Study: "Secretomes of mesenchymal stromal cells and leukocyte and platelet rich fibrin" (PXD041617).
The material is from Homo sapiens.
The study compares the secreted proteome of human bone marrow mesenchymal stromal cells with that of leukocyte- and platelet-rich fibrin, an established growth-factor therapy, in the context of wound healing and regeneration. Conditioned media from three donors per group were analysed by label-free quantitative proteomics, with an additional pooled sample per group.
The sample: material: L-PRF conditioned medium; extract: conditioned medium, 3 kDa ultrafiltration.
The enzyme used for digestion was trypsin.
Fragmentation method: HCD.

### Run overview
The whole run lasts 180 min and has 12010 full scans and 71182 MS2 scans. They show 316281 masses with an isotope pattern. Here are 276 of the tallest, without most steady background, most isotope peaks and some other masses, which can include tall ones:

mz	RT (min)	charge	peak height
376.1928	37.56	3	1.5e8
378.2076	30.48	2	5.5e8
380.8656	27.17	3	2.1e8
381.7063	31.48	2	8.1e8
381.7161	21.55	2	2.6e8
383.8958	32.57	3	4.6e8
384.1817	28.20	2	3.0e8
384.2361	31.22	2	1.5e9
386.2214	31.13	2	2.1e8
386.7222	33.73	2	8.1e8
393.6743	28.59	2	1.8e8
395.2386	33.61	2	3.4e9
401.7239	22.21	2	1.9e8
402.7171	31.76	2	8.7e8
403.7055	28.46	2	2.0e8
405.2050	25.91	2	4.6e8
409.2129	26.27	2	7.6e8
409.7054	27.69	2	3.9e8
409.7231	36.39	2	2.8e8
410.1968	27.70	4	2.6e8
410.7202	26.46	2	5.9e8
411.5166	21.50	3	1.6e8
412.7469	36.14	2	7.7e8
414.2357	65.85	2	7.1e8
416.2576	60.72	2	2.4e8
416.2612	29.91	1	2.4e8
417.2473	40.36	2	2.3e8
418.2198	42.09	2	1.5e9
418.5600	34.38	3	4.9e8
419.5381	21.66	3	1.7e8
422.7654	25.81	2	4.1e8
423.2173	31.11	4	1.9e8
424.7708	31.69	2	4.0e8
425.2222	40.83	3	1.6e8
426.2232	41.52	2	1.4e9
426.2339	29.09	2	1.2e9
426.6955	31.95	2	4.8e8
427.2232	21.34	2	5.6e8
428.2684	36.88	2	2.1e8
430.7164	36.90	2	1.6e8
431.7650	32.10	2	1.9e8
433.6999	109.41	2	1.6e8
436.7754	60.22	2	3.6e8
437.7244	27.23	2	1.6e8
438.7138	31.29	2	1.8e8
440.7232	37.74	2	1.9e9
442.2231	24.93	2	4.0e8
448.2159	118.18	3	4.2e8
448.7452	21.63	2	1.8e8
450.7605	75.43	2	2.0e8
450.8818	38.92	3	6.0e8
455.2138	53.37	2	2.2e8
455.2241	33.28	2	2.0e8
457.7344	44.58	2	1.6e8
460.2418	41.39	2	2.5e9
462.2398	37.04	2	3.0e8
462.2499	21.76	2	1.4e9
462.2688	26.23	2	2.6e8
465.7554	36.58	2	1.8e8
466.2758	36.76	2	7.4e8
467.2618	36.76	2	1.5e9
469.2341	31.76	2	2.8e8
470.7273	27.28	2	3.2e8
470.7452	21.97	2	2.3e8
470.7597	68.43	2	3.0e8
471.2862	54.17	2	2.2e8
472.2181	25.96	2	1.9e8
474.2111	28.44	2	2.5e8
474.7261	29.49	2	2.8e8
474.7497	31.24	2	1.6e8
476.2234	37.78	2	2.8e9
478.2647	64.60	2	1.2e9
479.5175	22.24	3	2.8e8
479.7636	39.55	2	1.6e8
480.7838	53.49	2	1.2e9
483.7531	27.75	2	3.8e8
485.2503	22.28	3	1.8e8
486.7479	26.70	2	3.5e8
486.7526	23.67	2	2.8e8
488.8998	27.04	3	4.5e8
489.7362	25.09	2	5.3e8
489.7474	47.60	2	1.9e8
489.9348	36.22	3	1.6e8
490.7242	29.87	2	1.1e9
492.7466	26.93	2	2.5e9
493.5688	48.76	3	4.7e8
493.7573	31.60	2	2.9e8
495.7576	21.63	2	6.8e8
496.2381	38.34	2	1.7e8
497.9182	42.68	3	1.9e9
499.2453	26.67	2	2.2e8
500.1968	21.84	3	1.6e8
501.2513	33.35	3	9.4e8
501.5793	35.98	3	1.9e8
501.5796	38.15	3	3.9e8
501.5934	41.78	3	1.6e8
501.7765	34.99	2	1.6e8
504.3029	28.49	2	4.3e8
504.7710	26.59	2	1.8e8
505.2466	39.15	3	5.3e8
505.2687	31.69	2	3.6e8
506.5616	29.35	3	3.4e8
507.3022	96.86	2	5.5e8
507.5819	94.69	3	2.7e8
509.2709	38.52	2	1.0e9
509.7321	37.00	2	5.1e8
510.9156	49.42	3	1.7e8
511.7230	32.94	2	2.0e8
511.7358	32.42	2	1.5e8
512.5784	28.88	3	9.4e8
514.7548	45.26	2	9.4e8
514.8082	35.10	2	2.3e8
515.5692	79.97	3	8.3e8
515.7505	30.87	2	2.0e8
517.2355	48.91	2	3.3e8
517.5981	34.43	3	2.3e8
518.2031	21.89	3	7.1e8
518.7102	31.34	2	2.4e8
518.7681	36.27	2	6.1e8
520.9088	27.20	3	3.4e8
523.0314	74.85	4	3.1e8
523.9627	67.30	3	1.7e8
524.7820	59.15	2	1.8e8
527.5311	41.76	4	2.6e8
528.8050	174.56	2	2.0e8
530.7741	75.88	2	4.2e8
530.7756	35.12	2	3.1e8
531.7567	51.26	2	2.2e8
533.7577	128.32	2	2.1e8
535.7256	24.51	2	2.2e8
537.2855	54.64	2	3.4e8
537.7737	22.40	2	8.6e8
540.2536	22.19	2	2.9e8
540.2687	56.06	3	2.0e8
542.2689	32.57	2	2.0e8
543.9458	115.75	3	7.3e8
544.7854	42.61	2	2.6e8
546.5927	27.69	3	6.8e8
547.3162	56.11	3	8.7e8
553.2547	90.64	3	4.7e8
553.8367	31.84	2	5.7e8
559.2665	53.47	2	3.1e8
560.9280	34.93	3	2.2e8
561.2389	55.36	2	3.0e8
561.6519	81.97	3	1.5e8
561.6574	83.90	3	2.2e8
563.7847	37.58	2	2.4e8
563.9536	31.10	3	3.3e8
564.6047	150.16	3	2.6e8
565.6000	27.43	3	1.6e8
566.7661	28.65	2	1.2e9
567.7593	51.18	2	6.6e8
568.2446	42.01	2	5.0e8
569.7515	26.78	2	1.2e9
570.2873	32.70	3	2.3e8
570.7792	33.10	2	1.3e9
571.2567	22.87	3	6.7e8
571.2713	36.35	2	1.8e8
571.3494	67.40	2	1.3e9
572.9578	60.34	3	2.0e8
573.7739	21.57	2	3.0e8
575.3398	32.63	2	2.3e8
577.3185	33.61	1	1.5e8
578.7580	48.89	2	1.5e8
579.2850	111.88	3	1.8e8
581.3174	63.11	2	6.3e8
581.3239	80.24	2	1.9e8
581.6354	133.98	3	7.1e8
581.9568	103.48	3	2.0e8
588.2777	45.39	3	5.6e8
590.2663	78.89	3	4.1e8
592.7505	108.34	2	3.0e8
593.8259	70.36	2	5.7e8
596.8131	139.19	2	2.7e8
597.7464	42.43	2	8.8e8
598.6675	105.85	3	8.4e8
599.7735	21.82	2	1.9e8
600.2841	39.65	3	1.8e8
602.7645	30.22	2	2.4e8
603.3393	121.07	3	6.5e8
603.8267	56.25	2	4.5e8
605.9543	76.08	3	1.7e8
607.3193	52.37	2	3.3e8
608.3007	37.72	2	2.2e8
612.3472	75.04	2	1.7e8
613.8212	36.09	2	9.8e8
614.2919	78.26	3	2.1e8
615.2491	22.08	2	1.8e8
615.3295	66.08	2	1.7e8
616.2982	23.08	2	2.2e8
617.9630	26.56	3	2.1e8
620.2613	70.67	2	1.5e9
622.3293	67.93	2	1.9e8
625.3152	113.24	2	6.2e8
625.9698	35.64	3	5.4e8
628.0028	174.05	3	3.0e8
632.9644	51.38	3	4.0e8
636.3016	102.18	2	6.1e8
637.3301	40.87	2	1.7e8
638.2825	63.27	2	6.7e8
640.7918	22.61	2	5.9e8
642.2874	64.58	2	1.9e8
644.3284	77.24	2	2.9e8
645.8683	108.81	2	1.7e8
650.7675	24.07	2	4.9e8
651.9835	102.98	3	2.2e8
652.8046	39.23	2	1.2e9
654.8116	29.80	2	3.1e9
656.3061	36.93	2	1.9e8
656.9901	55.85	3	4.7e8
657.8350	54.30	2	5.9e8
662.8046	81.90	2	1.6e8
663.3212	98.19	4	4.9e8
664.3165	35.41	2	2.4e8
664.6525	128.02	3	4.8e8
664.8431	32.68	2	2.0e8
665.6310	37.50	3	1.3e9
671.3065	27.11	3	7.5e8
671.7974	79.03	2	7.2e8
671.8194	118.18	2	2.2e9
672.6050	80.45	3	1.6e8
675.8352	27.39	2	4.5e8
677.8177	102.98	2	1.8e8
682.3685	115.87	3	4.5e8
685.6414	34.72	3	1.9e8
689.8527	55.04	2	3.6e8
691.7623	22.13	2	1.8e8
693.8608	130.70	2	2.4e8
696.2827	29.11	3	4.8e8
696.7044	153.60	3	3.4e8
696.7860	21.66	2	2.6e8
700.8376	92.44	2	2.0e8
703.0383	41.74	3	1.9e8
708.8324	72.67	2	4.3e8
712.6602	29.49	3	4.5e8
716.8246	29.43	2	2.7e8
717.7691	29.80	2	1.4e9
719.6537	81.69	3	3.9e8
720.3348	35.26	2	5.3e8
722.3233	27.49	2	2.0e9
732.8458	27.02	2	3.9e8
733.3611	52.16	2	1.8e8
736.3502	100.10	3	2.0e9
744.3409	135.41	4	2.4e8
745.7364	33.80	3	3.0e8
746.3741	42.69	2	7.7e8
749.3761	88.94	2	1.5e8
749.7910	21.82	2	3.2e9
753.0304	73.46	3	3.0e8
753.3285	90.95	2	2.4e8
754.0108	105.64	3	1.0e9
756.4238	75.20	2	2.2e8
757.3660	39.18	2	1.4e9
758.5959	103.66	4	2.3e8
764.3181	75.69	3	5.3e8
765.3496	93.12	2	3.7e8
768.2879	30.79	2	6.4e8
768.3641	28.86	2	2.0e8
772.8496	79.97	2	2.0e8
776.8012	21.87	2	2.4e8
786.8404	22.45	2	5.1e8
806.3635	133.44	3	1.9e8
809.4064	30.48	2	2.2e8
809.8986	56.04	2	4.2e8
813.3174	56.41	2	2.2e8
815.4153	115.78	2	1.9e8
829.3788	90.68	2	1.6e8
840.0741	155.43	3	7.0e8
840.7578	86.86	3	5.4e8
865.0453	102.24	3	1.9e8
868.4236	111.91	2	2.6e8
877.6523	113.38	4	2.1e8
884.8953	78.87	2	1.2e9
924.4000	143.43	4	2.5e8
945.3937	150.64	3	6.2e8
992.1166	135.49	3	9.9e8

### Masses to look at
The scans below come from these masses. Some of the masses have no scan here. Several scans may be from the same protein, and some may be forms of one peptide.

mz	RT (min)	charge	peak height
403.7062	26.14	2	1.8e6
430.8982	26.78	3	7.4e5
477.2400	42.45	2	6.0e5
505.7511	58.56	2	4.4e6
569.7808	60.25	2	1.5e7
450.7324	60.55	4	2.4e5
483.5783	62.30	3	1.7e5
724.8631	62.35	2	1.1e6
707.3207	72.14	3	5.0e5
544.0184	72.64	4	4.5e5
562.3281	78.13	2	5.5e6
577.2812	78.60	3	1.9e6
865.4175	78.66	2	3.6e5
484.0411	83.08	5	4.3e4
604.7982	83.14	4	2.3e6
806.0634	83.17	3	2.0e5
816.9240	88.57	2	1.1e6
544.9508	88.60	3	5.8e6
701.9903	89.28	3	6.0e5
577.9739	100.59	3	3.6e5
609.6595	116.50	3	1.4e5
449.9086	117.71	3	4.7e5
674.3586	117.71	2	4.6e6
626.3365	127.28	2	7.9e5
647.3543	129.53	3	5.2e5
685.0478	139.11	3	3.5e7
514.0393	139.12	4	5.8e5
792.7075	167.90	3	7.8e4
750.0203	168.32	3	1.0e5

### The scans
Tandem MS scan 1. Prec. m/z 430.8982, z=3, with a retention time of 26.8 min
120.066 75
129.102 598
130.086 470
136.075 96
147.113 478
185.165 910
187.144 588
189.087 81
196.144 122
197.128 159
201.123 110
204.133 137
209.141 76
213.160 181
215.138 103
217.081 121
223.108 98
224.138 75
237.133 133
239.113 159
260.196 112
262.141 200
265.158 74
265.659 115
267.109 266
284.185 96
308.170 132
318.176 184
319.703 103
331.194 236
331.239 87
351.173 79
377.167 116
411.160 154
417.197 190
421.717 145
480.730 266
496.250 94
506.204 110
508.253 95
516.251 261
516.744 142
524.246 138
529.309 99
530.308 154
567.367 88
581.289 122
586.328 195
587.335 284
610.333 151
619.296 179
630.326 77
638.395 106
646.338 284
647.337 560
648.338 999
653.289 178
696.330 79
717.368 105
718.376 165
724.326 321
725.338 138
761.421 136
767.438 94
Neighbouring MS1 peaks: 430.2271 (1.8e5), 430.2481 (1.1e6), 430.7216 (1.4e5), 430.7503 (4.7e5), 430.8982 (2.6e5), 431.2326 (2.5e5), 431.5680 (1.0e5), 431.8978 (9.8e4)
Best candidate: HESGLEAHVALK
Confidence: secure
Runners-up: none in contention
Source protein: Apolipoprotein B-100 (APOB, P04114)
Peaks accounted for: 129.10 is y1-H2O, 130.09 is y1-NH3, 147.11 is y1, 239.11 is a2, 260.20 is y2, 267.11 is b2, 284.19 is y5(2+), 308.17 is int. AHV, 319.70 is y6(2+), 411.16 is b4, 480.73 is b9(2+), 496.25 is a5, 516.25 is b10(2+), 524.25 is b5, 567.37 is y5, 638.40 is y6, 653.29 is b6, 696.33 is a7, 724.33 is b7, 767.44 is y7

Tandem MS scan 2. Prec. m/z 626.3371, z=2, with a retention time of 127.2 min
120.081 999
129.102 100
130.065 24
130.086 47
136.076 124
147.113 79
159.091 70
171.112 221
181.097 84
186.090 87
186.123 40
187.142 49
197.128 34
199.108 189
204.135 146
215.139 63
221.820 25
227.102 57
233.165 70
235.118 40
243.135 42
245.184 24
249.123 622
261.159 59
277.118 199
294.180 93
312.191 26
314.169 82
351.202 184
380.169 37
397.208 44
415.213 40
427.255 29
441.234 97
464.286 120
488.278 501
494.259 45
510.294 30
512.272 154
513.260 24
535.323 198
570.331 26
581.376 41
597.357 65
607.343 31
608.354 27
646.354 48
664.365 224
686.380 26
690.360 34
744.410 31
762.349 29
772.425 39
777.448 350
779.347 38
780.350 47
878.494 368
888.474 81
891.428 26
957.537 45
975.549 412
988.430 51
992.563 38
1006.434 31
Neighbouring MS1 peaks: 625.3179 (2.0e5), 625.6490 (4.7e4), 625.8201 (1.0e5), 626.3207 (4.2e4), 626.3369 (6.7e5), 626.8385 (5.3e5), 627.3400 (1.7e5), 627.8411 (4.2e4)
Best candidate: FEPTLEALFGK
Confidence: secure
Runners-up: none in contention
Source protein: Apolipoprotein B-100 (APOB, P04114)
Peaks accounted for: 120.08 is immonium F, 129.10 is y1-H2O, 130.09 is y1-NH3, 147.11 is y1, 171.11 is int. PT-CO, 181.10 is int. PT-H2O, 186.12 is y2-H2O, 187.14 is int. TL-CO, 197.13 is int. TL-H2O, 199.11 is int. PT, 204.14 is y2, 215.14 is int. TL, 227.10 is int. EP, 233.17 is int. LF-CO, 243.14 is int. LE, 249.12 is a2, 261.16 is int. LF, 277.12 is b2, 294.18 is int. PTL-H2O, 312.19 is int. PTL, 314.17 is int. LEA, 351.20 is y3, 427.26 is int. LEAL, 441.23 is int. EPTL, 464.29 is y4, 488.28 is y9(2+), 512.27 is int. PTLEA, 535.32 is y5, 646.35 is y6-H2O, 664.37 is y6, 777.45 is y7, 878.49 is y8, 957.54 is y9-H2O, 975.55 is y9

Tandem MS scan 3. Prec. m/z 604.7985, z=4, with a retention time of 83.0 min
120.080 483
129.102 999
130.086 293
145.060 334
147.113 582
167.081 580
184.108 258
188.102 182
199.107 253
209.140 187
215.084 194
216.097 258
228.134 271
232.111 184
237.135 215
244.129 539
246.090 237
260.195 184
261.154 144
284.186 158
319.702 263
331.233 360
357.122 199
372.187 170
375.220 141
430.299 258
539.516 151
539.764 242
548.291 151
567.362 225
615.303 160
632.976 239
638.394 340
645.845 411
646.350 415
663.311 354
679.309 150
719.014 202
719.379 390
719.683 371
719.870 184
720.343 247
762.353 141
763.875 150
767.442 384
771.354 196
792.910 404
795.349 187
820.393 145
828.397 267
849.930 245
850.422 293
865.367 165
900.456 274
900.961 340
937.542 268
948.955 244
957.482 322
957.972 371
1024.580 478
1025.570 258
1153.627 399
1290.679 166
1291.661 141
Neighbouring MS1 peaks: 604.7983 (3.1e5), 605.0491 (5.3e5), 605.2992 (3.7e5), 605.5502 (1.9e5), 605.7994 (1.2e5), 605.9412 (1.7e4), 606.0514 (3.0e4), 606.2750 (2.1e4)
Compared with scan 1, the neutral mass is about 1125.49 Da heavier. Recurring here: that scan's y1, y2, y5, y5(2+), y6, y6(2+) and y7.
Best candidate: SGVQMNTNFFHESGLEAHVALK
Confidence: secure
Runners-up: none in contention
Source protein: Apolipoprotein B-100 (APOB, P04114)
Peaks accounted for: 120.08 is immonium F, 129.10 is y1-H2O, 130.09 is y1-NH3, 145.06 is b2, 147.11 is y1, 188.10 is int. NT-CO, 209.14 is int. HV-CO, 216.10 is int. NT, 228.13 is int. VQ, 237.14 is int. HV, 244.13 is b3, 246.09 is int. MN, 260.20 is y2, 284.19 is y5(2+), 319.70 is y6(2+), 331.23 is y3, 372.19 is b4, 375.22 is y7-H2O(2+), 430.30 is y4, 567.36 is y5, 638.39 is y6, 645.85 is y12(2+), 646.35 is y12(2+) isotope, 719.38 is y13(2+), 767.44 is y7, 792.91 is y14(2+), 849.93 is y15(2+), 900.46 is y16(2+), 900.96 is y16(2+) isotope, 937.54 is y9, 948.96 is y17-NH3(2+), 957.48 is y17(2+), 1024.58 is y10, 1153.63 is y11, 1290.68 is y12

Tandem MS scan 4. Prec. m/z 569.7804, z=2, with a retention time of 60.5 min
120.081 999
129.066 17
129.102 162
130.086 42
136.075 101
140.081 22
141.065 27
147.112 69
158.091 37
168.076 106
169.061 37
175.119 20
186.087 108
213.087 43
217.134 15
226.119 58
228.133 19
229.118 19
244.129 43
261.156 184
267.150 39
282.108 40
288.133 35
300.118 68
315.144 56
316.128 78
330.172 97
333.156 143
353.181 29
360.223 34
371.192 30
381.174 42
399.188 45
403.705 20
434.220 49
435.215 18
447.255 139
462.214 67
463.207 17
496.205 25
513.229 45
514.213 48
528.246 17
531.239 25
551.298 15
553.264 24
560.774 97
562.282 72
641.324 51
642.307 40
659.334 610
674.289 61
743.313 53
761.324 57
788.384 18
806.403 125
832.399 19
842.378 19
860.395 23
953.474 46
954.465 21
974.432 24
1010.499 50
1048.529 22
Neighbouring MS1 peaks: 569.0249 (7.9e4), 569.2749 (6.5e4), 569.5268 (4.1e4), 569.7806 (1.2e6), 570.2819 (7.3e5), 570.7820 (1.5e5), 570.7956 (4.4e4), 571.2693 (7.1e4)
Best candidate: QGFFPDSVNK
Confidence: secure
Runners-up: none in contention
Source protein: Apolipoprotein B-100 (APOB, P04114)
Peaks accounted for: 120.08 is immonium F, 129.10 is y1-H2O, 130.09 is y1-NH3, 147.11 is y1, 158.09 is a2, 168.08 is b2-H2O, 169.06 is b2-NH3, 186.09 is b2, 213.09 is int. PD, 244.13 is y2-NH3, 261.16 is y2, 282.11 is int. PDS-H2O, 300.12 is int. PDS, 315.14 is b3-H2O, 316.13 is b3-NH3, 330.17 is y6(2+), 333.16 is b3, 360.22 is y3, 399.19 is int. PDSV, 403.71 is y7(2+), 447.26 is y4, 462.21 is b4-H2O, 513.23 is int. PDSVN, 560.77 is prec-H2O(2+), 562.28 is y5, 641.32 is y6-H2O, 642.31 is y6-NH3, 659.33 is y6, 674.29 is b6-H2O, 761.32 is b7-H2O, 806.40 is y7, 860.40 is b8-H2O, 953.47 is y8, 974.43 is b9-H2O, 1010.50 is y9

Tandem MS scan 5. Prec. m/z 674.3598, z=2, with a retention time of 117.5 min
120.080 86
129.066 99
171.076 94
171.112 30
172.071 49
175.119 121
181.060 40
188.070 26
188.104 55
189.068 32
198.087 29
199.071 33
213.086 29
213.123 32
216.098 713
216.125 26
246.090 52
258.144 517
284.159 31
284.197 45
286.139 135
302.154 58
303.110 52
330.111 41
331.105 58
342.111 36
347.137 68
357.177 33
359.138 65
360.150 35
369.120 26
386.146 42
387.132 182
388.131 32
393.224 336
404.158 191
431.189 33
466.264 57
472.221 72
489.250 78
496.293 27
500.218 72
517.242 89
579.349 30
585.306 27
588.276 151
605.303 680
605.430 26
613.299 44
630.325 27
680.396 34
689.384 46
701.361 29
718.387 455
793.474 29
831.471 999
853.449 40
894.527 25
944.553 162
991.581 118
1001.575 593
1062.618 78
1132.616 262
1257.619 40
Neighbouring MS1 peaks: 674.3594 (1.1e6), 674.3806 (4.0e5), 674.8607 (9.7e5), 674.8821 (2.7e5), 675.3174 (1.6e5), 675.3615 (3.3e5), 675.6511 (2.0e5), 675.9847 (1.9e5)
Best candidate: TNMGIIIPDFAR
Confidence: secure
Runners-up: none in contention
Source protein: Apolipoprotein B-100 (APOB, P04114)
Peaks accounted for: 120.08 is immonium F, 171.11 is int. GI, 175.12 is y1, 188.10 is a2, 189.07 is int. MG, 198.09 is b2-H2O, 199.07 is b2-NH3, 213.09 is int. PD, 216.10 is b2, 246.09 is int. NM, 284.20 is int. GII, 302.15 is int. MGI, 303.11 is int. NMG, 330.11 is b3-NH3, 347.14 is b3, 386.15 is b4-H2O, 387.13 is b4-NH3, 393.22 is y3, 404.16 is b4, 431.19 is int. PDFA, 489.25 is a5, 500.22 is b5-NH3, 517.24 is b5, 588.28 is y5-NH3, 605.30 is y5, 613.30 is b6-NH3, 630.33 is b6, 701.36 is y6-NH3, 718.39 is y6, 831.47 is y7, 944.55 is y8, 1001.58 is y9, 1132.62 is y10

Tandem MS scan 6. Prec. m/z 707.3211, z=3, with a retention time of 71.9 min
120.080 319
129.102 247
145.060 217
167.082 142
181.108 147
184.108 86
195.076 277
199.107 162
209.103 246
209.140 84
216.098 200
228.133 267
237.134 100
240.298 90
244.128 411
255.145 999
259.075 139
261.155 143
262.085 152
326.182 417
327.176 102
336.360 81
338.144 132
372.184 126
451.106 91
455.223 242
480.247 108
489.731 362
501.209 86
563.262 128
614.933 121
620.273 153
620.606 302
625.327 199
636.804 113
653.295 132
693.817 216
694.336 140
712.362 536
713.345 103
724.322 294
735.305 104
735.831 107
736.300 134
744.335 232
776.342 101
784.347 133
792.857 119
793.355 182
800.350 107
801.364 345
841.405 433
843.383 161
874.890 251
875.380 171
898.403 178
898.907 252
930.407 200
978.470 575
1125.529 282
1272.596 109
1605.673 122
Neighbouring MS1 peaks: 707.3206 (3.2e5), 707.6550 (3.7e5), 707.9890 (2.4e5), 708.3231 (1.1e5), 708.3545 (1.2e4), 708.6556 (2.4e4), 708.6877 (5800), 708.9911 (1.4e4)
Against scan 3, the neutral mass is about 296.22 Da lighter. The peaks in common include that scan's b2, b3 and b4.
Best candidate: SGVQM[Oxidation]NTNFFHESGLEAHV
Confidence: secure
Runners-up: none in contention
Source protein: Apolipoprotein B-100 (APOB, P04114)
Peaks accounted for: 120.08 is immonium F, 145.06 is b2, 181.11 is int. AH-CO, 209.10 is int. AH, 216.10 is int. NT, 228.13 is int. VQ, 237.13 is y2-H2O, 244.13 is b3, 255.15 is y2, 262.09 is int. M[Oxidation]N, 326.18 is y3, 338.14 is int. EAH, 372.18 is b4, 455.22 is y4, 489.73 is y9(2+), 501.21 is b5-H2O, 563.26 is y10(2+), 625.33 is y6, 636.80 is y11(2+), 693.82 is y12(2+), 712.36 is y7, 735.83 is y13-NH3(2+), 744.34 is y13(2+), 792.86 is y14-NH3(2+), 793.36 is y14-NH3(2+) isotope, 801.36 is y14(2+), 841.41 is y8, 874.89 is y15(2+), 930.41 is y16-NH3(2+), 978.47 is y9, 1125.53 is y10, 1272.60 is y11

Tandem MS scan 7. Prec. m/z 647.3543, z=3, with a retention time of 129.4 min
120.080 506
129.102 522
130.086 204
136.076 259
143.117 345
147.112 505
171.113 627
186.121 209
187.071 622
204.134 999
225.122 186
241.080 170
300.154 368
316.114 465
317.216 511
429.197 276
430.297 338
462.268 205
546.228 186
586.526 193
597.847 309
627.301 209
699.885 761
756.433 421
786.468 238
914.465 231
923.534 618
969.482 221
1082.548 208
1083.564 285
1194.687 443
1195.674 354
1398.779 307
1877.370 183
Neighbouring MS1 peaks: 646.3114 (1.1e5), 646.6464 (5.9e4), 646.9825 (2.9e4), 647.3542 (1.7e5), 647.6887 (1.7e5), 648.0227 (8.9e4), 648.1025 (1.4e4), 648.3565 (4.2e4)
Best candidate: LGEELGFASLHDLQLLGK
Confidence: secure
Runners-up: none in contention
Source protein: Apolipoprotein B-100 (APOB, P04114)
Peaks accounted for: 120.08 is immonium F, 129.10 is y1-H2O, 130.09 is y1-NH3, 143.12 is a2, 147.11 is y1, 171.11 is b2, 186.12 is y2-H2O, 187.07 is int. GE, 204.13 is y2, 300.15 is b3, 316.11 is int. GEE, 317.22 is y3, 429.20 is b4, 430.30 is y4, 462.27 is y8(2+), 597.85 is y11(2+), 699.89 is y13(2+), 756.43 is y14(2+), 786.47 is y7, 923.53 is y8, 1194.69 is y11, 1398.78 is y13

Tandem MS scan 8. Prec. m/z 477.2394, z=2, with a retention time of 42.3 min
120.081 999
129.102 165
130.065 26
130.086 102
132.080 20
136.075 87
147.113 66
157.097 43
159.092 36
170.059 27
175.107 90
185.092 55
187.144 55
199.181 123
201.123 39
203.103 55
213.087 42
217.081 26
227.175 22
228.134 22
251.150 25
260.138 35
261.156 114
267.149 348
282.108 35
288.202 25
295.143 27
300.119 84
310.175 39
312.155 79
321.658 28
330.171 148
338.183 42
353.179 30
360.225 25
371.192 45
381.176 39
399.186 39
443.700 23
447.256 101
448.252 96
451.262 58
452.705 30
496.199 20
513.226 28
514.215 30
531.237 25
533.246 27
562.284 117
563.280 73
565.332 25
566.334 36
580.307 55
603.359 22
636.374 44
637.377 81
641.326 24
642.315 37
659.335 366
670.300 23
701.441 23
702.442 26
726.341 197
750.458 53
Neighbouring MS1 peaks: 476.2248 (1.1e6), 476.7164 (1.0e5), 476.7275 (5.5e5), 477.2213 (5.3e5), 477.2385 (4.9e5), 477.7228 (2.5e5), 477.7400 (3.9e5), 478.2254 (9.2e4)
Compared with scan 4, the neutral mass is about 185.08 Da lighter. The peaks in common include that scan's y1, y2, y3, y4, y5, y6 and y6(2+).
Best candidate: FFPDSVNK
Confidence: secure
Runners-up: none in contention
Source protein: Apolipoprotein B-100 (APOB, P04114)
Peaks accounted for: 120.08 is immonium F, 129.10 is y1-H2O, 130.09 is y1-NH3, 147.11 is y1, 185.09 is int. PD-CO, 213.09 is int. PD, 261.16 is y2, 267.15 is a2, 282.11 is int. PDS-H2O, 295.14 is b2, 300.12 is int. PDS, 321.66 is y6-NH3(2+), 330.17 is y6(2+), 360.23 is y3, 399.19 is int. PDSV, 447.26 is y4, 562.28 is y5, 641.33 is y6-H2O, 642.32 is y6-NH3, 659.34 is y6

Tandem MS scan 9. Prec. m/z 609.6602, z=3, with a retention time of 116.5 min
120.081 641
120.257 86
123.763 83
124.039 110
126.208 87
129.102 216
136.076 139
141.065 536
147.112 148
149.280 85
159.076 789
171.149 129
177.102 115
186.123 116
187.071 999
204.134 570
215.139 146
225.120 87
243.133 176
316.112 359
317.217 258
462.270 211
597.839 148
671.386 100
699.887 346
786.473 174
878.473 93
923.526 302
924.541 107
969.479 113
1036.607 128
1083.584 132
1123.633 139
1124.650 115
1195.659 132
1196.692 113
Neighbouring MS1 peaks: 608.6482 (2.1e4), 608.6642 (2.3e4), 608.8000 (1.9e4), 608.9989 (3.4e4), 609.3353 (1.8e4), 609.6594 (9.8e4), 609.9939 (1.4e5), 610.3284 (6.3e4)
Compared with scan 7, the neutral mass is about 113.08 Da lighter. The peaks in common include scan 7's y1, y2, y3, y7, y8, y8(2+), y11(2+) and y13(2+). Moved by the same mass: scan 7's b3 to 187.07 (b2 here), b4 to 316.11 (b3 here).
Best candidate: GEELGFASLHDLQLLGK
Confidence: secure
Runners-up: none in contention
Source protein: Apolipoprotein B-100 (APOB, P04114)
Peaks accounted for: 120.08 is immonium F, 129.10 is y1-H2O, 147.11 is y1, 159.08 is a2, 186.12 is y2-H2O, 187.07 is b2, 204.13 is y2, 215.14 is int. EL-CO, 225.12 is int. EL-H2O, 243.13 is int. EL, 316.11 is b3, 317.22 is y3, 462.27 is y8(2+), 597.84 is y11(2+), 671.39 is y12(2+), 699.89 is y13(2+), 786.47 is y7, 923.53 is y8, 1036.61 is y9, 1123.63 is y10

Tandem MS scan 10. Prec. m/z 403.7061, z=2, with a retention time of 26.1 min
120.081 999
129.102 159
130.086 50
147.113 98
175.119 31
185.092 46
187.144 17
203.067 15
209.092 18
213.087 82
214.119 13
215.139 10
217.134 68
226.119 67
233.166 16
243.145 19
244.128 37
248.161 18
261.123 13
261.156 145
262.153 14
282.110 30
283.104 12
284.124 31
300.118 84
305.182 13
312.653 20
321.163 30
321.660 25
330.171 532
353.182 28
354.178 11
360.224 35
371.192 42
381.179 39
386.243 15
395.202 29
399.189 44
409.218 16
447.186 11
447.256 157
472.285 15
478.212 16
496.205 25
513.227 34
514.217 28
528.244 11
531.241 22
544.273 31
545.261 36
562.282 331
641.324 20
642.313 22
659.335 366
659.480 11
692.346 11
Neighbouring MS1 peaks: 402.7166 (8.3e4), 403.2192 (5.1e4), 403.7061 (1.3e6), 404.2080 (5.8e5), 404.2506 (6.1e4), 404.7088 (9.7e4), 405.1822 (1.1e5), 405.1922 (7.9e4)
Against scan 8, the neutral mass is about 147.07 Da lighter. Recurring here: scan 8's y1, y2, y3, y4, y5, y6 and y6(2+).
Best candidate: FPDSVNK
Confidence: secure
Runners-up: none in contention
Source protein: Apolipoprotein B-100 (APOB, P04114)
Peaks accounted for: 120.08 is immonium F, 129.10 is y1-H2O, 130.09 is y1-NH3, 147.11 is y1, 185.09 is int. PD-CO, 203.07 is int. DS, 213.09 is int. PD, 214.12 is int. VN, 217.13 is a2, 243.15 is y2-H2O, 244.13 is y2-NH3, 261.16 is y2, 282.11 is int. PDS-H2O, 300.12 is int. PDS, 321.16 is y6-H2O(2+), 321.66 is y6-NH3(2+), 330.17 is y6(2+), 360.22 is y3, 399.19 is int. PDSV, 447.19 is b4, 447.26 is y4, 513.23 is int. PDSVN, 528.24 is b5-H2O, 544.27 is y5-H2O, 545.26 is y5-NH3, 562.28 is y5, 641.32 is y6-H2O, 642.31 is y6-NH3, 659.34 is y6

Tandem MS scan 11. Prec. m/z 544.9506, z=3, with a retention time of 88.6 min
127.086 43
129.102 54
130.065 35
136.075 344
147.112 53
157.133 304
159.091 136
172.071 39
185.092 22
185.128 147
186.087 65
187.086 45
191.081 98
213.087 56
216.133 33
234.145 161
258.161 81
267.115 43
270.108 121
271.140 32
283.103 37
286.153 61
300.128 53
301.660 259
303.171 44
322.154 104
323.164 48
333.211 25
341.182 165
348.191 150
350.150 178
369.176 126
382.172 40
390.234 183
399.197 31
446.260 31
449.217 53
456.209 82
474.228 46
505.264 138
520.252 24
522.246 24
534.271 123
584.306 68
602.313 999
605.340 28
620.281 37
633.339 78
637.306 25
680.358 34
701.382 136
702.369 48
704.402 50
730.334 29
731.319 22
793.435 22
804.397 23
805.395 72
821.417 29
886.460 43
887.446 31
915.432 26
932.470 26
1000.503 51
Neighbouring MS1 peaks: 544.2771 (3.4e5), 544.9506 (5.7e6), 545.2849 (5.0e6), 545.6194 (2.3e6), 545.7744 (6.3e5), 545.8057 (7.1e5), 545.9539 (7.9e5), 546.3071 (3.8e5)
Best candidate: ALYWVNGQVPDGVSK
Confidence: secure
Runners-up: none in contention
Source protein: Apolipoprotein B-100 (APOB, P04114)
Peaks accounted for: 129.10 is y1-H2O, 136.08 is immonium Y, 147.11 is y1, 157.13 is a2, 159.09 is immonium W, 172.07 is int. NG, 185.09 is int. PD-CO, 185.13 is b2, 186.09 is int. GQ, 213.09 is int. PD, 216.13 is y2-H2O, 234.15 is y2, 258.16 is int. WV-CO, 270.11 is int. PDG, 271.14 is int. VNG, 286.15 is int. WV, 300.13 is int. NGQ, 301.66 is y6(2+), 322.15 is int. YW-CO, 333.21 is y3, 348.19 is b3, 350.15 is int. YW, 369.18 is int. VPDG, 390.23 is y4, 399.20 is int. VNGQ, 449.22 is int. YWV, 456.21 is int. PDGVS, 505.26 is y5, 534.27 is b4, 584.31 is y6-H2O, 602.31 is y6, 605.34 is a5, 633.34 is b5, 701.38 is y7, 804.40 is b7, 886.46 is y9, 915.43 is b8-NH3, 1000.50 is y10

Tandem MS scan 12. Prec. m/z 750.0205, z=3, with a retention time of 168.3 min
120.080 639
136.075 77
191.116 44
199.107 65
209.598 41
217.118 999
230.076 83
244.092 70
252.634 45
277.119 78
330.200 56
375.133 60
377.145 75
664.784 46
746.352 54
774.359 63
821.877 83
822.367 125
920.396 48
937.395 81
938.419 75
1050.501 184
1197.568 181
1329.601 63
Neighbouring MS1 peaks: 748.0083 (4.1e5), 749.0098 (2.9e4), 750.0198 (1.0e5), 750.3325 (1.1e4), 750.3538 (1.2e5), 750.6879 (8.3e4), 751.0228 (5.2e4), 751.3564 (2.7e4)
Best candidate: NDFFLHYIFMENAFELPT
Confidence: probable
Runners-up: none in contention
Source protein: Apolipoprotein B-100 (APOB, P04114)
Peaks accounted for: 120.08 is immonium F, 136.08 is immonium Y, 199.11 is y2-H2O, 217.12 is y2, 230.08 is b2, 244.09 is int. EN, 277.12 is int. FE, 330.20 is y3, 375.13 is int. MEN, 377.15 is b3, 774.36 is b6, 821.88 is b13(2+), 920.40 is b7-NH3, 1050.50 is b8, 1197.57 is b9

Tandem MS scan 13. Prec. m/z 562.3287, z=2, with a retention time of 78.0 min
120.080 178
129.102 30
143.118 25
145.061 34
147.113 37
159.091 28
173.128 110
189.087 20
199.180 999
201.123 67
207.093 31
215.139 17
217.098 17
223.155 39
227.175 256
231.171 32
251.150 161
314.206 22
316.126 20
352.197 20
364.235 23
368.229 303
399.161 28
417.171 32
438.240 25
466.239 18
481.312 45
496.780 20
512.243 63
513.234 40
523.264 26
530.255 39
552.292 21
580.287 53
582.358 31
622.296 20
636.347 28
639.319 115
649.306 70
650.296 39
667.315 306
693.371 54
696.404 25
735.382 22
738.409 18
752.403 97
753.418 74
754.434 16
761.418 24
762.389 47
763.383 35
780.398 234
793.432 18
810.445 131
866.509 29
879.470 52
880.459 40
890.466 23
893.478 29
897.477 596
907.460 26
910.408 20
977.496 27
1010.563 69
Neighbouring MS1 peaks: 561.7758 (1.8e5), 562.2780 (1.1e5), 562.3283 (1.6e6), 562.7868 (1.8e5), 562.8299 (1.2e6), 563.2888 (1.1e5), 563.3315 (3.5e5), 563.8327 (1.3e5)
Best candidate: LLSGGNTLHLV
Confidence: secure
Runners-up: none in contention
Source protein: Apolipoprotein B-100 (APOB, P04114)
Peaks accounted for: 145.06 is int. SG, 173.13 is int. LS-CO, 199.18 is a2, 201.12 is int. LS, 215.14 is int. TL, 223.16 is int. LH-CO, 227.18 is b2, 231.17 is y2, 251.15 is int. LH, 314.21 is b3, 316.13 is int. SGGN, 352.20 is int. TLH, 364.24 is int. LHL, 368.23 is y3, 438.24 is b9-H2O(2+), 466.24 is int. NTLH, 481.31 is y4, 496.78 is y10-H2O(2+), 582.36 is y5, 696.40 is y6, 738.41 is b8-H2O, 753.42 is y7, 810.45 is y8, 879.47 is y9-H2O, 880.46 is y9-NH3, 893.48 is b9, 897.48 is y9, 1010.56 is y10

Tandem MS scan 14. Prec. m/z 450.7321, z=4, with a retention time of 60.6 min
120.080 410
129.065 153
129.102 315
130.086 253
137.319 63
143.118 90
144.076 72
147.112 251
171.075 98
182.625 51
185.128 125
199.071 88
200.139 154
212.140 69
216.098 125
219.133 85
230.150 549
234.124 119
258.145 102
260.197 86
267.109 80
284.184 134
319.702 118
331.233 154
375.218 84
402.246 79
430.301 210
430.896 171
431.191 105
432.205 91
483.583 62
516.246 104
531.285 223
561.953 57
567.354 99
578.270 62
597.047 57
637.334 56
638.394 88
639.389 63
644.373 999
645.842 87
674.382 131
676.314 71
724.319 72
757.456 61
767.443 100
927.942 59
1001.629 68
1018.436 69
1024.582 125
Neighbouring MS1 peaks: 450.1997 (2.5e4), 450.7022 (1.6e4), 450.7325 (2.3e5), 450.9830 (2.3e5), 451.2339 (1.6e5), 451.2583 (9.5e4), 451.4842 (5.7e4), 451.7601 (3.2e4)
Against scan 1, this peptide measures about 509.23 Da heavier. Shared peaks include scan 1's y1, y2, y5, y5(2+), y6, y6(2+) and y7.
Best candidate: TNFFHESGLEAHVALK
Confidence: secure
Runners-up: none in contention
Source protein: Apolipoprotein B-100 (APOB, P04114)
Peaks accounted for: 120.08 is immonium F, 129.10 is y1-H2O, 130.09 is y1-NH3, 147.11 is y1, 199.07 is b2-NH3, 216.10 is b2, 258.15 is int. SGL, 260.20 is y2, 284.18 is y5(2+), 319.70 is y6(2+), 331.23 is y3, 375.22 is y7-H2O(2+), 430.30 is y4, 430.90 is y12(3+), 567.35 is y5, 637.33 is y12-NH3(2+), 638.39 is y6, 645.84 is y12(2+), 767.44 is y7, 1024.58 is y10

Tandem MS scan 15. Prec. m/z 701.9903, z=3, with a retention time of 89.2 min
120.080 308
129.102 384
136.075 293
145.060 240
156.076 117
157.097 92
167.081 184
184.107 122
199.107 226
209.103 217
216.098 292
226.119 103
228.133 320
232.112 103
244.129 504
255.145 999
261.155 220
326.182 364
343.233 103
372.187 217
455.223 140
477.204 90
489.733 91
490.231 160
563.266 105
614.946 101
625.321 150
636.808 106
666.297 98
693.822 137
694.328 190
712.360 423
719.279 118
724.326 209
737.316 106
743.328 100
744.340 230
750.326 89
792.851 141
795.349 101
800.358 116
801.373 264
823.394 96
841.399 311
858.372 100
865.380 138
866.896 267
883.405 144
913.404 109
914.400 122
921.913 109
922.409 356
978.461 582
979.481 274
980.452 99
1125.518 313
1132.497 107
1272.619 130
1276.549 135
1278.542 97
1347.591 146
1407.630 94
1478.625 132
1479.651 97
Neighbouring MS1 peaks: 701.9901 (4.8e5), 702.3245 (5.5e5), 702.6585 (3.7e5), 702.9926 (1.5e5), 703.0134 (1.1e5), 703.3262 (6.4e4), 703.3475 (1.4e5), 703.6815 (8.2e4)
Relative to scan 6, this peptide measures about 15.99 Da lighter. Shared peaks include scan 6's y9(2+), y10, y10(2+), y11, y11(2+), y12(2+), y13(2+) and y14(2+). Shifted by that mass, divided by the ion's charge: that scan's y15(2+) to 866.90.
Best candidate: SGVQMNTNFFHESGLEAHV
Confidence: secure
Runners-up: none in contention
Source protein: Apolipoprotein B-100 (APOB, P04114)
Peaks accounted for: 120.08 is immonium F, 129.10 is int. GV-CO, 145.06 is b2, 157.10 is int. GV, 209.10 is int. AH, 216.10 is int. NT, 226.12 is b3-H2O, 228.13 is int. VQ, 244.13 is b3, 255.15 is y2, 326.18 is y3, 372.19 is b4, 455.22 is y4, 489.73 is y9(2+), 563.27 is y10(2+), 625.32 is y6, 636.81 is y11(2+), 693.82 is y12(2+), 694.33 is y12(2+) isotope, 712.36 is y7, 744.34 is y13(2+), 792.85 is y14-NH3(2+), 801.37 is y14(2+), 823.39 is y8-H2O, 841.40 is y8, 858.37 is y15-NH3(2+), 866.90 is y15(2+), 921.91 is y16-H2O(2+), 922.41 is y16-NH3(2+), 978.46 is y9, 980.45 is y17(2+), 1125.52 is y10, 1272.62 is y11, 1479.65 is b13

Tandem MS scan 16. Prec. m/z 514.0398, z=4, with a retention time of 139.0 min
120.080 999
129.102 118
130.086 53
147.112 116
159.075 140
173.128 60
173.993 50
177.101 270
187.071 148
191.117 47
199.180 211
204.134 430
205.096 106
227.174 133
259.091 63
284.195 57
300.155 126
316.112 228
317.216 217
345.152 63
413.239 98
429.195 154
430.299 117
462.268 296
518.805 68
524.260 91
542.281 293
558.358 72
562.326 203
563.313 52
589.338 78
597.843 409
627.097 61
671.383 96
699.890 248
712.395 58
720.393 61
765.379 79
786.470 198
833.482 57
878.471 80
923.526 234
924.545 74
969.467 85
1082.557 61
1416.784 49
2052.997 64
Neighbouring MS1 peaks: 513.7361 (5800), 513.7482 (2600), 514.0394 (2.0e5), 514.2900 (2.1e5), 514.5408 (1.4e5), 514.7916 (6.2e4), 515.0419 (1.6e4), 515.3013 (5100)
Relative to scan 7, this peptide measures about 113.09 Da heavier. Recurring here: scan 7's y2, y3, y4, y7, y8, y8(2+), y11(2+) and y13(2+). Moved by the same mass: scan 7's b2 to 284.20 (b3 here), b3 to 413.24 (b4 here), b4 to 542.28 (b5 here).
Best candidate: ILGEELGFASLHDLQLLGK
Confidence: secure
Runners-up: none in contention
Source protein: Apolipoprotein B-100 (APOB, P04114)
Peaks accounted for: 120.08 is immonium F, 129.10 is y1-H2O, 130.09 is y1-NH3, 147.11 is y1, 159.08 is int. AS, 177.10 is int. GF-CO, 187.07 is int. GE, 199.18 is a2, 204.13 is y2, 205.10 is int. GF, 227.17 is b2, 259.09 is int. EE, 284.20 is b3, 300.16 is int. LGE, 316.11 is int. GEE, 317.22 is y3, 413.24 is b4, 429.20 is int. LGEE, 430.30 is y4, 462.27 is y8(2+), 518.81 is y9(2+), 542.28 is b5, 558.36 is y5, 562.33 is y10(2+), 589.34 is y11-NH3(2+), 597.84 is y11(2+), 671.38 is y12(2+), 699.89 is y13(2+), 712.40 is b7, 786.47 is y7, 923.53 is y8

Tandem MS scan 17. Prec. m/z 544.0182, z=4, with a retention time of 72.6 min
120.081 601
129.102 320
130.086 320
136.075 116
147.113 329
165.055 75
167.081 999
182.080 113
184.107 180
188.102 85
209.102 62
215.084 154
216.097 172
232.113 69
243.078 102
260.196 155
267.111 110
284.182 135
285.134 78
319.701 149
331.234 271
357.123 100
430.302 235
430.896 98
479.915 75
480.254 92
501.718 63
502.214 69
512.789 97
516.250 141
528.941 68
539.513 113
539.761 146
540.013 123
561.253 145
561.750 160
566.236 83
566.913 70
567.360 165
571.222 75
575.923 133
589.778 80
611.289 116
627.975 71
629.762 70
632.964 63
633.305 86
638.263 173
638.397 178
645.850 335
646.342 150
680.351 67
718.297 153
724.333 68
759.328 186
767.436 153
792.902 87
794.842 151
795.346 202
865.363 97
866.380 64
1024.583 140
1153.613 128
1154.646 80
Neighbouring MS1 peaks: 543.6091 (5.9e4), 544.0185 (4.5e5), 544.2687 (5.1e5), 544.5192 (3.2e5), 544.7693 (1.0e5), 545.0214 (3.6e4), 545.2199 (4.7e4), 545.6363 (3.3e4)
Against scan 3, the neutral mass is about 243.12 Da lighter. The peaks in common include scan 3's y5(2+), y6, y6(2+), y7, y10, y11, y12(2+) and y14(2+).
Best candidate: QMNTNFFHESGLEAHVALK
Confidence: secure
Runners-up: none in contention
Source protein: Apolipoprotein B-100 (APOB, P04114)
Peaks accounted for: 120.08 is immonium F, 129.10 is y1-H2O, 130.09 is y1-NH3, 147.11 is y1, 188.10 is int. NT-CO, 209.10 is int. AH, 216.10 is int. NT, 232.11 is a2, 243.08 is b2-NH3, 260.20 is y2, 284.18 is y5(2+), 285.13 is int. FH, 319.70 is y6(2+), 331.23 is y3, 357.12 is b3-NH3, 430.30 is y4, 430.90 is y12(3+), 479.92 is y13(3+), 501.72 is b8-H2O(2+), 502.21 is b8-NH3(2+), 512.79 is y10(2+), 528.94 is y14(3+), 539.51 is prec-H2O(4+), 539.76 is prec-NH3(4+), 540.01 is prec-NH3(4+) isotope, 566.24 is b9-H2O(2+), 567.36 is y5, 571.22 is b5-H2O, 638.26 is b11-H2O(2+), 638.40 is y6, 645.85 is y12(2+), 718.30 is b6-H2O, 759.33 is b13-H2O(2+), 767.44 is y7, 792.90 is y14(2+), 794.84 is b14-H2O(2+), 795.35 is b14-NH3(2+), 865.36 is b7-H2O, 1024.58 is y10, 1153.61 is y11

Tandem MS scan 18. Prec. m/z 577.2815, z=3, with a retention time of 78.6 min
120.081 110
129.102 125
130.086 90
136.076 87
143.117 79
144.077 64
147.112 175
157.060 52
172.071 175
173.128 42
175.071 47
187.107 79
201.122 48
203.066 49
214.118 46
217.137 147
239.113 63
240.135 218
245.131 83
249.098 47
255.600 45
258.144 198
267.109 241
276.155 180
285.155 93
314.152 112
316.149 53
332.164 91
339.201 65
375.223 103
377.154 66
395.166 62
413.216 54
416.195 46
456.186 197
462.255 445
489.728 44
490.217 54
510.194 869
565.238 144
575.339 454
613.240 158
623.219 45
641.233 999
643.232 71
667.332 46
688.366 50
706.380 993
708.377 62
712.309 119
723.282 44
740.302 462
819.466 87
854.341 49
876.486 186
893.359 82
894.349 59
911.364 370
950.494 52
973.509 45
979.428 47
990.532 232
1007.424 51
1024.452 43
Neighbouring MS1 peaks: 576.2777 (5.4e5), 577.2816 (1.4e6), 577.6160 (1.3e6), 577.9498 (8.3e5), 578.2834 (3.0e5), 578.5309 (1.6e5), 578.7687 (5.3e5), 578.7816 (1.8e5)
Best candidate: HEQDMVNGIMLSVEK
Confidence: secure
Runners-up: none in contention
Source protein: Apolipoprotein B-100 (APOB, P04114)
Peaks accounted for: 129.10 is y1-H2O, 130.09 is y1-NH3, 144.08 is int. NG-CO, 147.11 is y1, 172.07 is int. NG, 173.13 is int. LS-CO, 187.11 is int. SV, 201.12 is int. LS, 214.12 is int. VN, 217.14 is int. IM-CO, 239.11 is a2, 245.13 is int. IM, 249.10 is b2-H2O, 255.60 is b4(2+), 258.14 is y2-H2O, 267.11 is b2, 276.16 is y2, 285.16 is int. NGI, 314.15 is int. MLS-H2O, 316.15 is int. SVE, 332.16 is int. MLS, 375.22 is y3, 377.15 is b3-H2O, 395.17 is b3, 416.20 is int. NGIM, 456.19 is b8(2+), 462.26 is y4, 510.19 is b4, 575.34 is y5, 613.24 is a5, 623.22 is b5-H2O, 641.23 is b5, 688.37 is y6-H2O, 706.38 is y6, 712.31 is a6, 723.28 is b6-NH3, 740.30 is b6, 819.47 is y7, 854.34 is b7, 876.49 is y8, 893.36 is b8-H2O, 894.35 is b8-NH3, 911.36 is b8, 973.51 is y9-NH3, 990.53 is y9, 1007.42 is b9-NH3, 1024.45 is b9

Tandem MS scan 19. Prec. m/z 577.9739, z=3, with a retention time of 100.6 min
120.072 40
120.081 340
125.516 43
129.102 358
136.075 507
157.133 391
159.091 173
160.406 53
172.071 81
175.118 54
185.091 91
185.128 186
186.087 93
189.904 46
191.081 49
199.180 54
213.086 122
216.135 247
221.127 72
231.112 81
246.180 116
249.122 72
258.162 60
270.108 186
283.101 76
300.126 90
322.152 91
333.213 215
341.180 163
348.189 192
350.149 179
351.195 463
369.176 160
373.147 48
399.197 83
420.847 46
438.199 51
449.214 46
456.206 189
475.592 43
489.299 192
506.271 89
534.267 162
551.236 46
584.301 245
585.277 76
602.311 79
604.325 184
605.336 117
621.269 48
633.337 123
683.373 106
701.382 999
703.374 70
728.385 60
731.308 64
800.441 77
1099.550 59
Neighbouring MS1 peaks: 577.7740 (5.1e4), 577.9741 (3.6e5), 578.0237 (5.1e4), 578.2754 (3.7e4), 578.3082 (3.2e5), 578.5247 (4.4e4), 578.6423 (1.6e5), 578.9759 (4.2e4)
Relative to scan 11, this peptide measures about 99.07 Da heavier. The peaks in common include scan 11's b2, b3, b4 and b5. Shifted by that mass: scan 11's y1 to 246.18 (y2 here), y2 to 333.21 (y3 here), y4 to 489.30 (y5 here), y5 to 604.33 (y6 here), y6 to 701.38 (y7 here).
Best candidate: ALYWVNGQVPDGVSKV
Confidence: secure
Runners-up: none in contention
Source protein: Apolipoprotein B-100 (APOB, P04114)
Peaks accounted for: 136.08 is immonium Y, 157.13 is a2, 159.09 is immonium W, 172.07 is int. NG, 185.09 is int. PD-CO, 185.13 is b2, 186.09 is int. GQ, 213.09 is int. PD, 216.14 is int. SK, 246.18 is y2, 270.11 is int. PDG, 300.13 is int. NGQ, 322.15 is int. YW-CO, 333.21 is y3, 348.19 is b3, 350.15 is int. YW, 351.20 is y7(2+), 369.18 is int. VPDG, 399.20 is int. VNGQ, 449.21 is int. YWV, 456.21 is int. PDGVS, 489.30 is y5, 506.27 is a4, 534.27 is b4, 584.30 is int. PDGVSK, 604.33 is y6, 633.34 is b5, 683.37 is y7-H2O, 701.38 is y7, 800.44 is y8

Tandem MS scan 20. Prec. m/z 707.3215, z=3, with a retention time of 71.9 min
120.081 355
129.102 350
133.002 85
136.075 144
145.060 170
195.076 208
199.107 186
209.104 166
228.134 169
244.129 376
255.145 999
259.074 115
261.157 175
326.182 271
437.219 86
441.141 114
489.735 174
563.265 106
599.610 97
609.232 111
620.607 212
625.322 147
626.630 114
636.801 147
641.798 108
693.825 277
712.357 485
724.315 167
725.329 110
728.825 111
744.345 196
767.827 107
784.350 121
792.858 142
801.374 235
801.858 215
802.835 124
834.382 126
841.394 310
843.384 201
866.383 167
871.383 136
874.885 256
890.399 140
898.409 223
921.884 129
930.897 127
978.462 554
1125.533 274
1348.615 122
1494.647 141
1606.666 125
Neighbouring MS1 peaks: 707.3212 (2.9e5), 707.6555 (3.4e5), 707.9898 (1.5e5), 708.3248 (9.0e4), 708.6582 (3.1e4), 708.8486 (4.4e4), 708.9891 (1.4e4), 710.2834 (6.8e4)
The same precursor as scan 6 and at about the same time. Recurring here: that scan's y9(2+), y10, y10(2+), y11(2+), y12(2+), y13(2+), y14(2+) and y15(2+).
Best candidate: SGVQM[Oxidation]NTNFFHESGLEAHV
Confidence: secure
Runners-up: none in contention
Source protein: Apolipoprotein B-100 (APOB, P04114)
Peaks accounted for: 120.08 is immonium F, 145.06 is b2, 209.10 is int. AH, 228.13 is int. VQ, 244.13 is b3, 255.15 is y2, 326.18 is y3, 437.22 is y4-H2O, 489.74 is y9(2+), 563.27 is y10(2+), 625.32 is y6, 636.80 is y11(2+), 693.83 is y12(2+), 712.36 is y7, 744.35 is y13(2+), 767.83 is b14-H2O(2+), 792.86 is y14-NH3(2+), 801.37 is y14(2+), 841.39 is y8, 866.38 is y15-NH3(2+), 874.89 is y15(2+), 978.46 is y9, 1125.53 is y10

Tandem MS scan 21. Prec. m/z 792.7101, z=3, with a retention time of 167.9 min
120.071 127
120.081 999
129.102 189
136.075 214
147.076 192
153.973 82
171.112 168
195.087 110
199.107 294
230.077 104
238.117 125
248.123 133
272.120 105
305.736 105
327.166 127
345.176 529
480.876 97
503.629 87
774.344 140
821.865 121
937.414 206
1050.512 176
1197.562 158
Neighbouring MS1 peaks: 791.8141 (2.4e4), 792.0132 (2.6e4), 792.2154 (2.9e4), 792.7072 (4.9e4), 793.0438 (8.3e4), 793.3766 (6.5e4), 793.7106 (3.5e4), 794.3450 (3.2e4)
Compared with scan 12, this peptide measures about 128.07 Da heavier. Recurring here: scan 12's b2, b6, b8, b9 and b13(2+).
Best candidate: NDFFLHYIFMENAFELPTGA
Confidence: probable
Runners-up: none in contention
Source protein: Apolipoprotein B-100 (APOB, P04114)
Peaks accounted for: 120.08 is immonium F, 136.08 is immonium Y, 147.08 is y2, 171.11 is int. PT-CO, 199.11 is int. PT, 230.08 is b2, 248.12 is y3, 327.17 is y4-H2O, 345.18 is y4, 774.34 is b6, 821.87 is b13(2+), 937.41 is b7, 1050.51 is b8, 1197.56 is b9

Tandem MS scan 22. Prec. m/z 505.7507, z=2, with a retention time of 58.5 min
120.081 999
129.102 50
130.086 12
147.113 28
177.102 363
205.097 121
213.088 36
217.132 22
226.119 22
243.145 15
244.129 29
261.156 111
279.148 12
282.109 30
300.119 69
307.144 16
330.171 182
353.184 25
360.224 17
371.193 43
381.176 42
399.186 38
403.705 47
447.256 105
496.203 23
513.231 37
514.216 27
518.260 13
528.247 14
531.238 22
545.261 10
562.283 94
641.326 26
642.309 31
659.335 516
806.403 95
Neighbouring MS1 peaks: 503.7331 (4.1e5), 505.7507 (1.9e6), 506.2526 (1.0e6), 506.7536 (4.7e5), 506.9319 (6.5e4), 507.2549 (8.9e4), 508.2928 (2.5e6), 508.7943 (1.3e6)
Against scan 8, the neutral mass is about 57.02 Da heavier. Shared peaks include that scan's y1, y2, y3, y4, y5, y6 and y6(2+).
Best candidate: GFFPDSVNK
Confidence: secure
Runners-up: none in contention
Source protein: Apolipoprotein B-100 (APOB, P04114)
Peaks accounted for: 120.08 is immonium F, 129.10 is y1-H2O, 130.09 is y1-NH3, 147.11 is y1, 177.10 is a2, 205.10 is b2, 213.09 is int. PD, 243.15 is y2-H2O, 244.13 is y2-NH3, 261.16 is y2, 282.11 is int. PDS-H2O, 300.12 is int. PDS, 330.17 is y6(2+), 360.22 is y3, 399.19 is int. PDSV, 403.71 is y7(2+), 447.26 is y4, 513.23 is int. PDSVN, 545.26 is y5-NH3, 562.28 is y5, 641.33 is y6-H2O, 642.31 is y6-NH3, 659.34 is y6, 806.40 is y7

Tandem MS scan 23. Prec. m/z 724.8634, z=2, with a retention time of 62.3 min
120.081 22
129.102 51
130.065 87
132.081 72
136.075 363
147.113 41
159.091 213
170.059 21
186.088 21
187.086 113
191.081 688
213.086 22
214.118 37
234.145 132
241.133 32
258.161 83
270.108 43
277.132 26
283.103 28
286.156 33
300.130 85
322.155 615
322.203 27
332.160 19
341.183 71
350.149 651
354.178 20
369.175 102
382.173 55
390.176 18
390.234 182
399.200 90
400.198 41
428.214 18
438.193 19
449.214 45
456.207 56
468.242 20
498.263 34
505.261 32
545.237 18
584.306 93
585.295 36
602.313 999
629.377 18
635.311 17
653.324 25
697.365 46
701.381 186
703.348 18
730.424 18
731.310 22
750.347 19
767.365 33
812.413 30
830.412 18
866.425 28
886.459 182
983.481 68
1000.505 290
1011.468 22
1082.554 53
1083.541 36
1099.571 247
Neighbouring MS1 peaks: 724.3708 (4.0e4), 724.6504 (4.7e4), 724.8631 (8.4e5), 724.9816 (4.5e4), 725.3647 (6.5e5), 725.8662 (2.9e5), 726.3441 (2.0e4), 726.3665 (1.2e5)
Compared with scan 11, the neutral mass is about 184.12 Da lighter. The peaks in common include scan 11's y1, y2, y4, y5, y6, y7, y9 and y10. Moved by the same mass: scan 11's b4 to 350.15 (b2 here), b5 to 449.21 (b3 here).
Best candidate: YWVNGQVPDGVSK
Confidence: secure
Runners-up: none in contention
Source protein: Apolipoprotein B-100 (APOB, P04114)
Peaks accounted for: 129.10 is y1-H2O, 136.08 is immonium Y, 147.11 is y1, 159.09 is immonium W, 186.09 is int. GQ, 213.09 is int. PD, 214.12 is int. VN, 234.15 is y2, 258.16 is int. WV-CO, 270.11 is int. PDG, 286.16 is int. WV, 300.13 is int. NGQ, 322.16 is a2, 350.15 is b2, 369.18 is int. VPDG, 390.23 is y4, 399.20 is int. VNGQ, 400.20 is int. WVN, 449.21 is b3, 456.21 is int. PDGVS, 505.26 is y5, 584.31 is y6-H2O, 602.31 is y6, 701.38 is y7, 731.31 is b6-NH3, 812.41 is y8-NH3, 886.46 is y9, 983.48 is y10-NH3, 1000.51 is y10, 1082.55 is y11-NH3, 1099.57 is y11

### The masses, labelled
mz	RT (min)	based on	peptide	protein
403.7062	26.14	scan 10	FPDSVNK	APOB
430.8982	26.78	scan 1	HESGLEAHVALK	APOB
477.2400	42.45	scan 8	FFPDSVNK	APOB
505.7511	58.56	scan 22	GFFPDSVNK	APOB
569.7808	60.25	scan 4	QGFFPDSVNK	APOB
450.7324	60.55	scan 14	TNFFHESGLEAHVALK	APOB
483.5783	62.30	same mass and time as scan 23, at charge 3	YWVNGQVPDGVSK	APOB
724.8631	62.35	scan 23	YWVNGQVPDGVSK	APOB
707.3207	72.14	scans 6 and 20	SGVQM[Oxidation]NTNFFHESGLEAHV	APOB
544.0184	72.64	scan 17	QMNTNFFHESGLEAHVALK	APOB
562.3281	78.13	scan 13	LLSGGNTLHLV	APOB
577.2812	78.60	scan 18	HEQDMVNGIMLSVEK	APOB
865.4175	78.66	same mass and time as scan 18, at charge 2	HEQDMVNGIMLSVEK	APOB
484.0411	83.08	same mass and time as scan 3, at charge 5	SGVQMNTNFFHESGLEAHVALK	APOB
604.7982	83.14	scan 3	SGVQMNTNFFHESGLEAHVALK	APOB
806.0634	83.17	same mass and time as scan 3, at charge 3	SGVQMNTNFFHESGLEAHVALK	APOB
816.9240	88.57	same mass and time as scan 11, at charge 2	ALYWVNGQVPDGVSK	APOB
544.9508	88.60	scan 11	ALYWVNGQVPDGVSK	APOB
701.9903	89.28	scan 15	SGVQMNTNFFHESGLEAHV	APOB
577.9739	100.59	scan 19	ALYWVNGQVPDGVSKV	APOB
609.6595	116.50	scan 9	GEELGFASLHDLQLLGK	APOB
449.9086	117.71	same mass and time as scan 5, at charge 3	TNMGIIIPDFAR	APOB
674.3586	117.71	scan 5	TNMGIIIPDFAR	APOB
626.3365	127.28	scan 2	FEPTLEALFGK	APOB
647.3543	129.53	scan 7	LGEELGFASLHDLQLLGK	APOB
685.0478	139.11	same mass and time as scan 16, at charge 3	ILGEELGFASLHDLQLLGK	APOB
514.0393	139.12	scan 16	ILGEELGFASLHDLQLLGK	APOB
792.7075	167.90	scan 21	NDFFLHYIFMENAFELPTGA	APOB
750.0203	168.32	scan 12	NDFFLHYIFMENAFELPT	APOB

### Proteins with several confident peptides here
- Scans 1, 2, 3, 4, 5, 6, 7, 8, 9, 10, 11, 12, 13, 14, 15, 16, 17, 18, 19, 20, 21, 22 and 23: 21 peptides of Apolipoprotein B-100 (APOB, P04114). These scans cover residues 697-733, 746-760, 779-797, 823-842, 885-918 and 935-945 of its 4563 residues.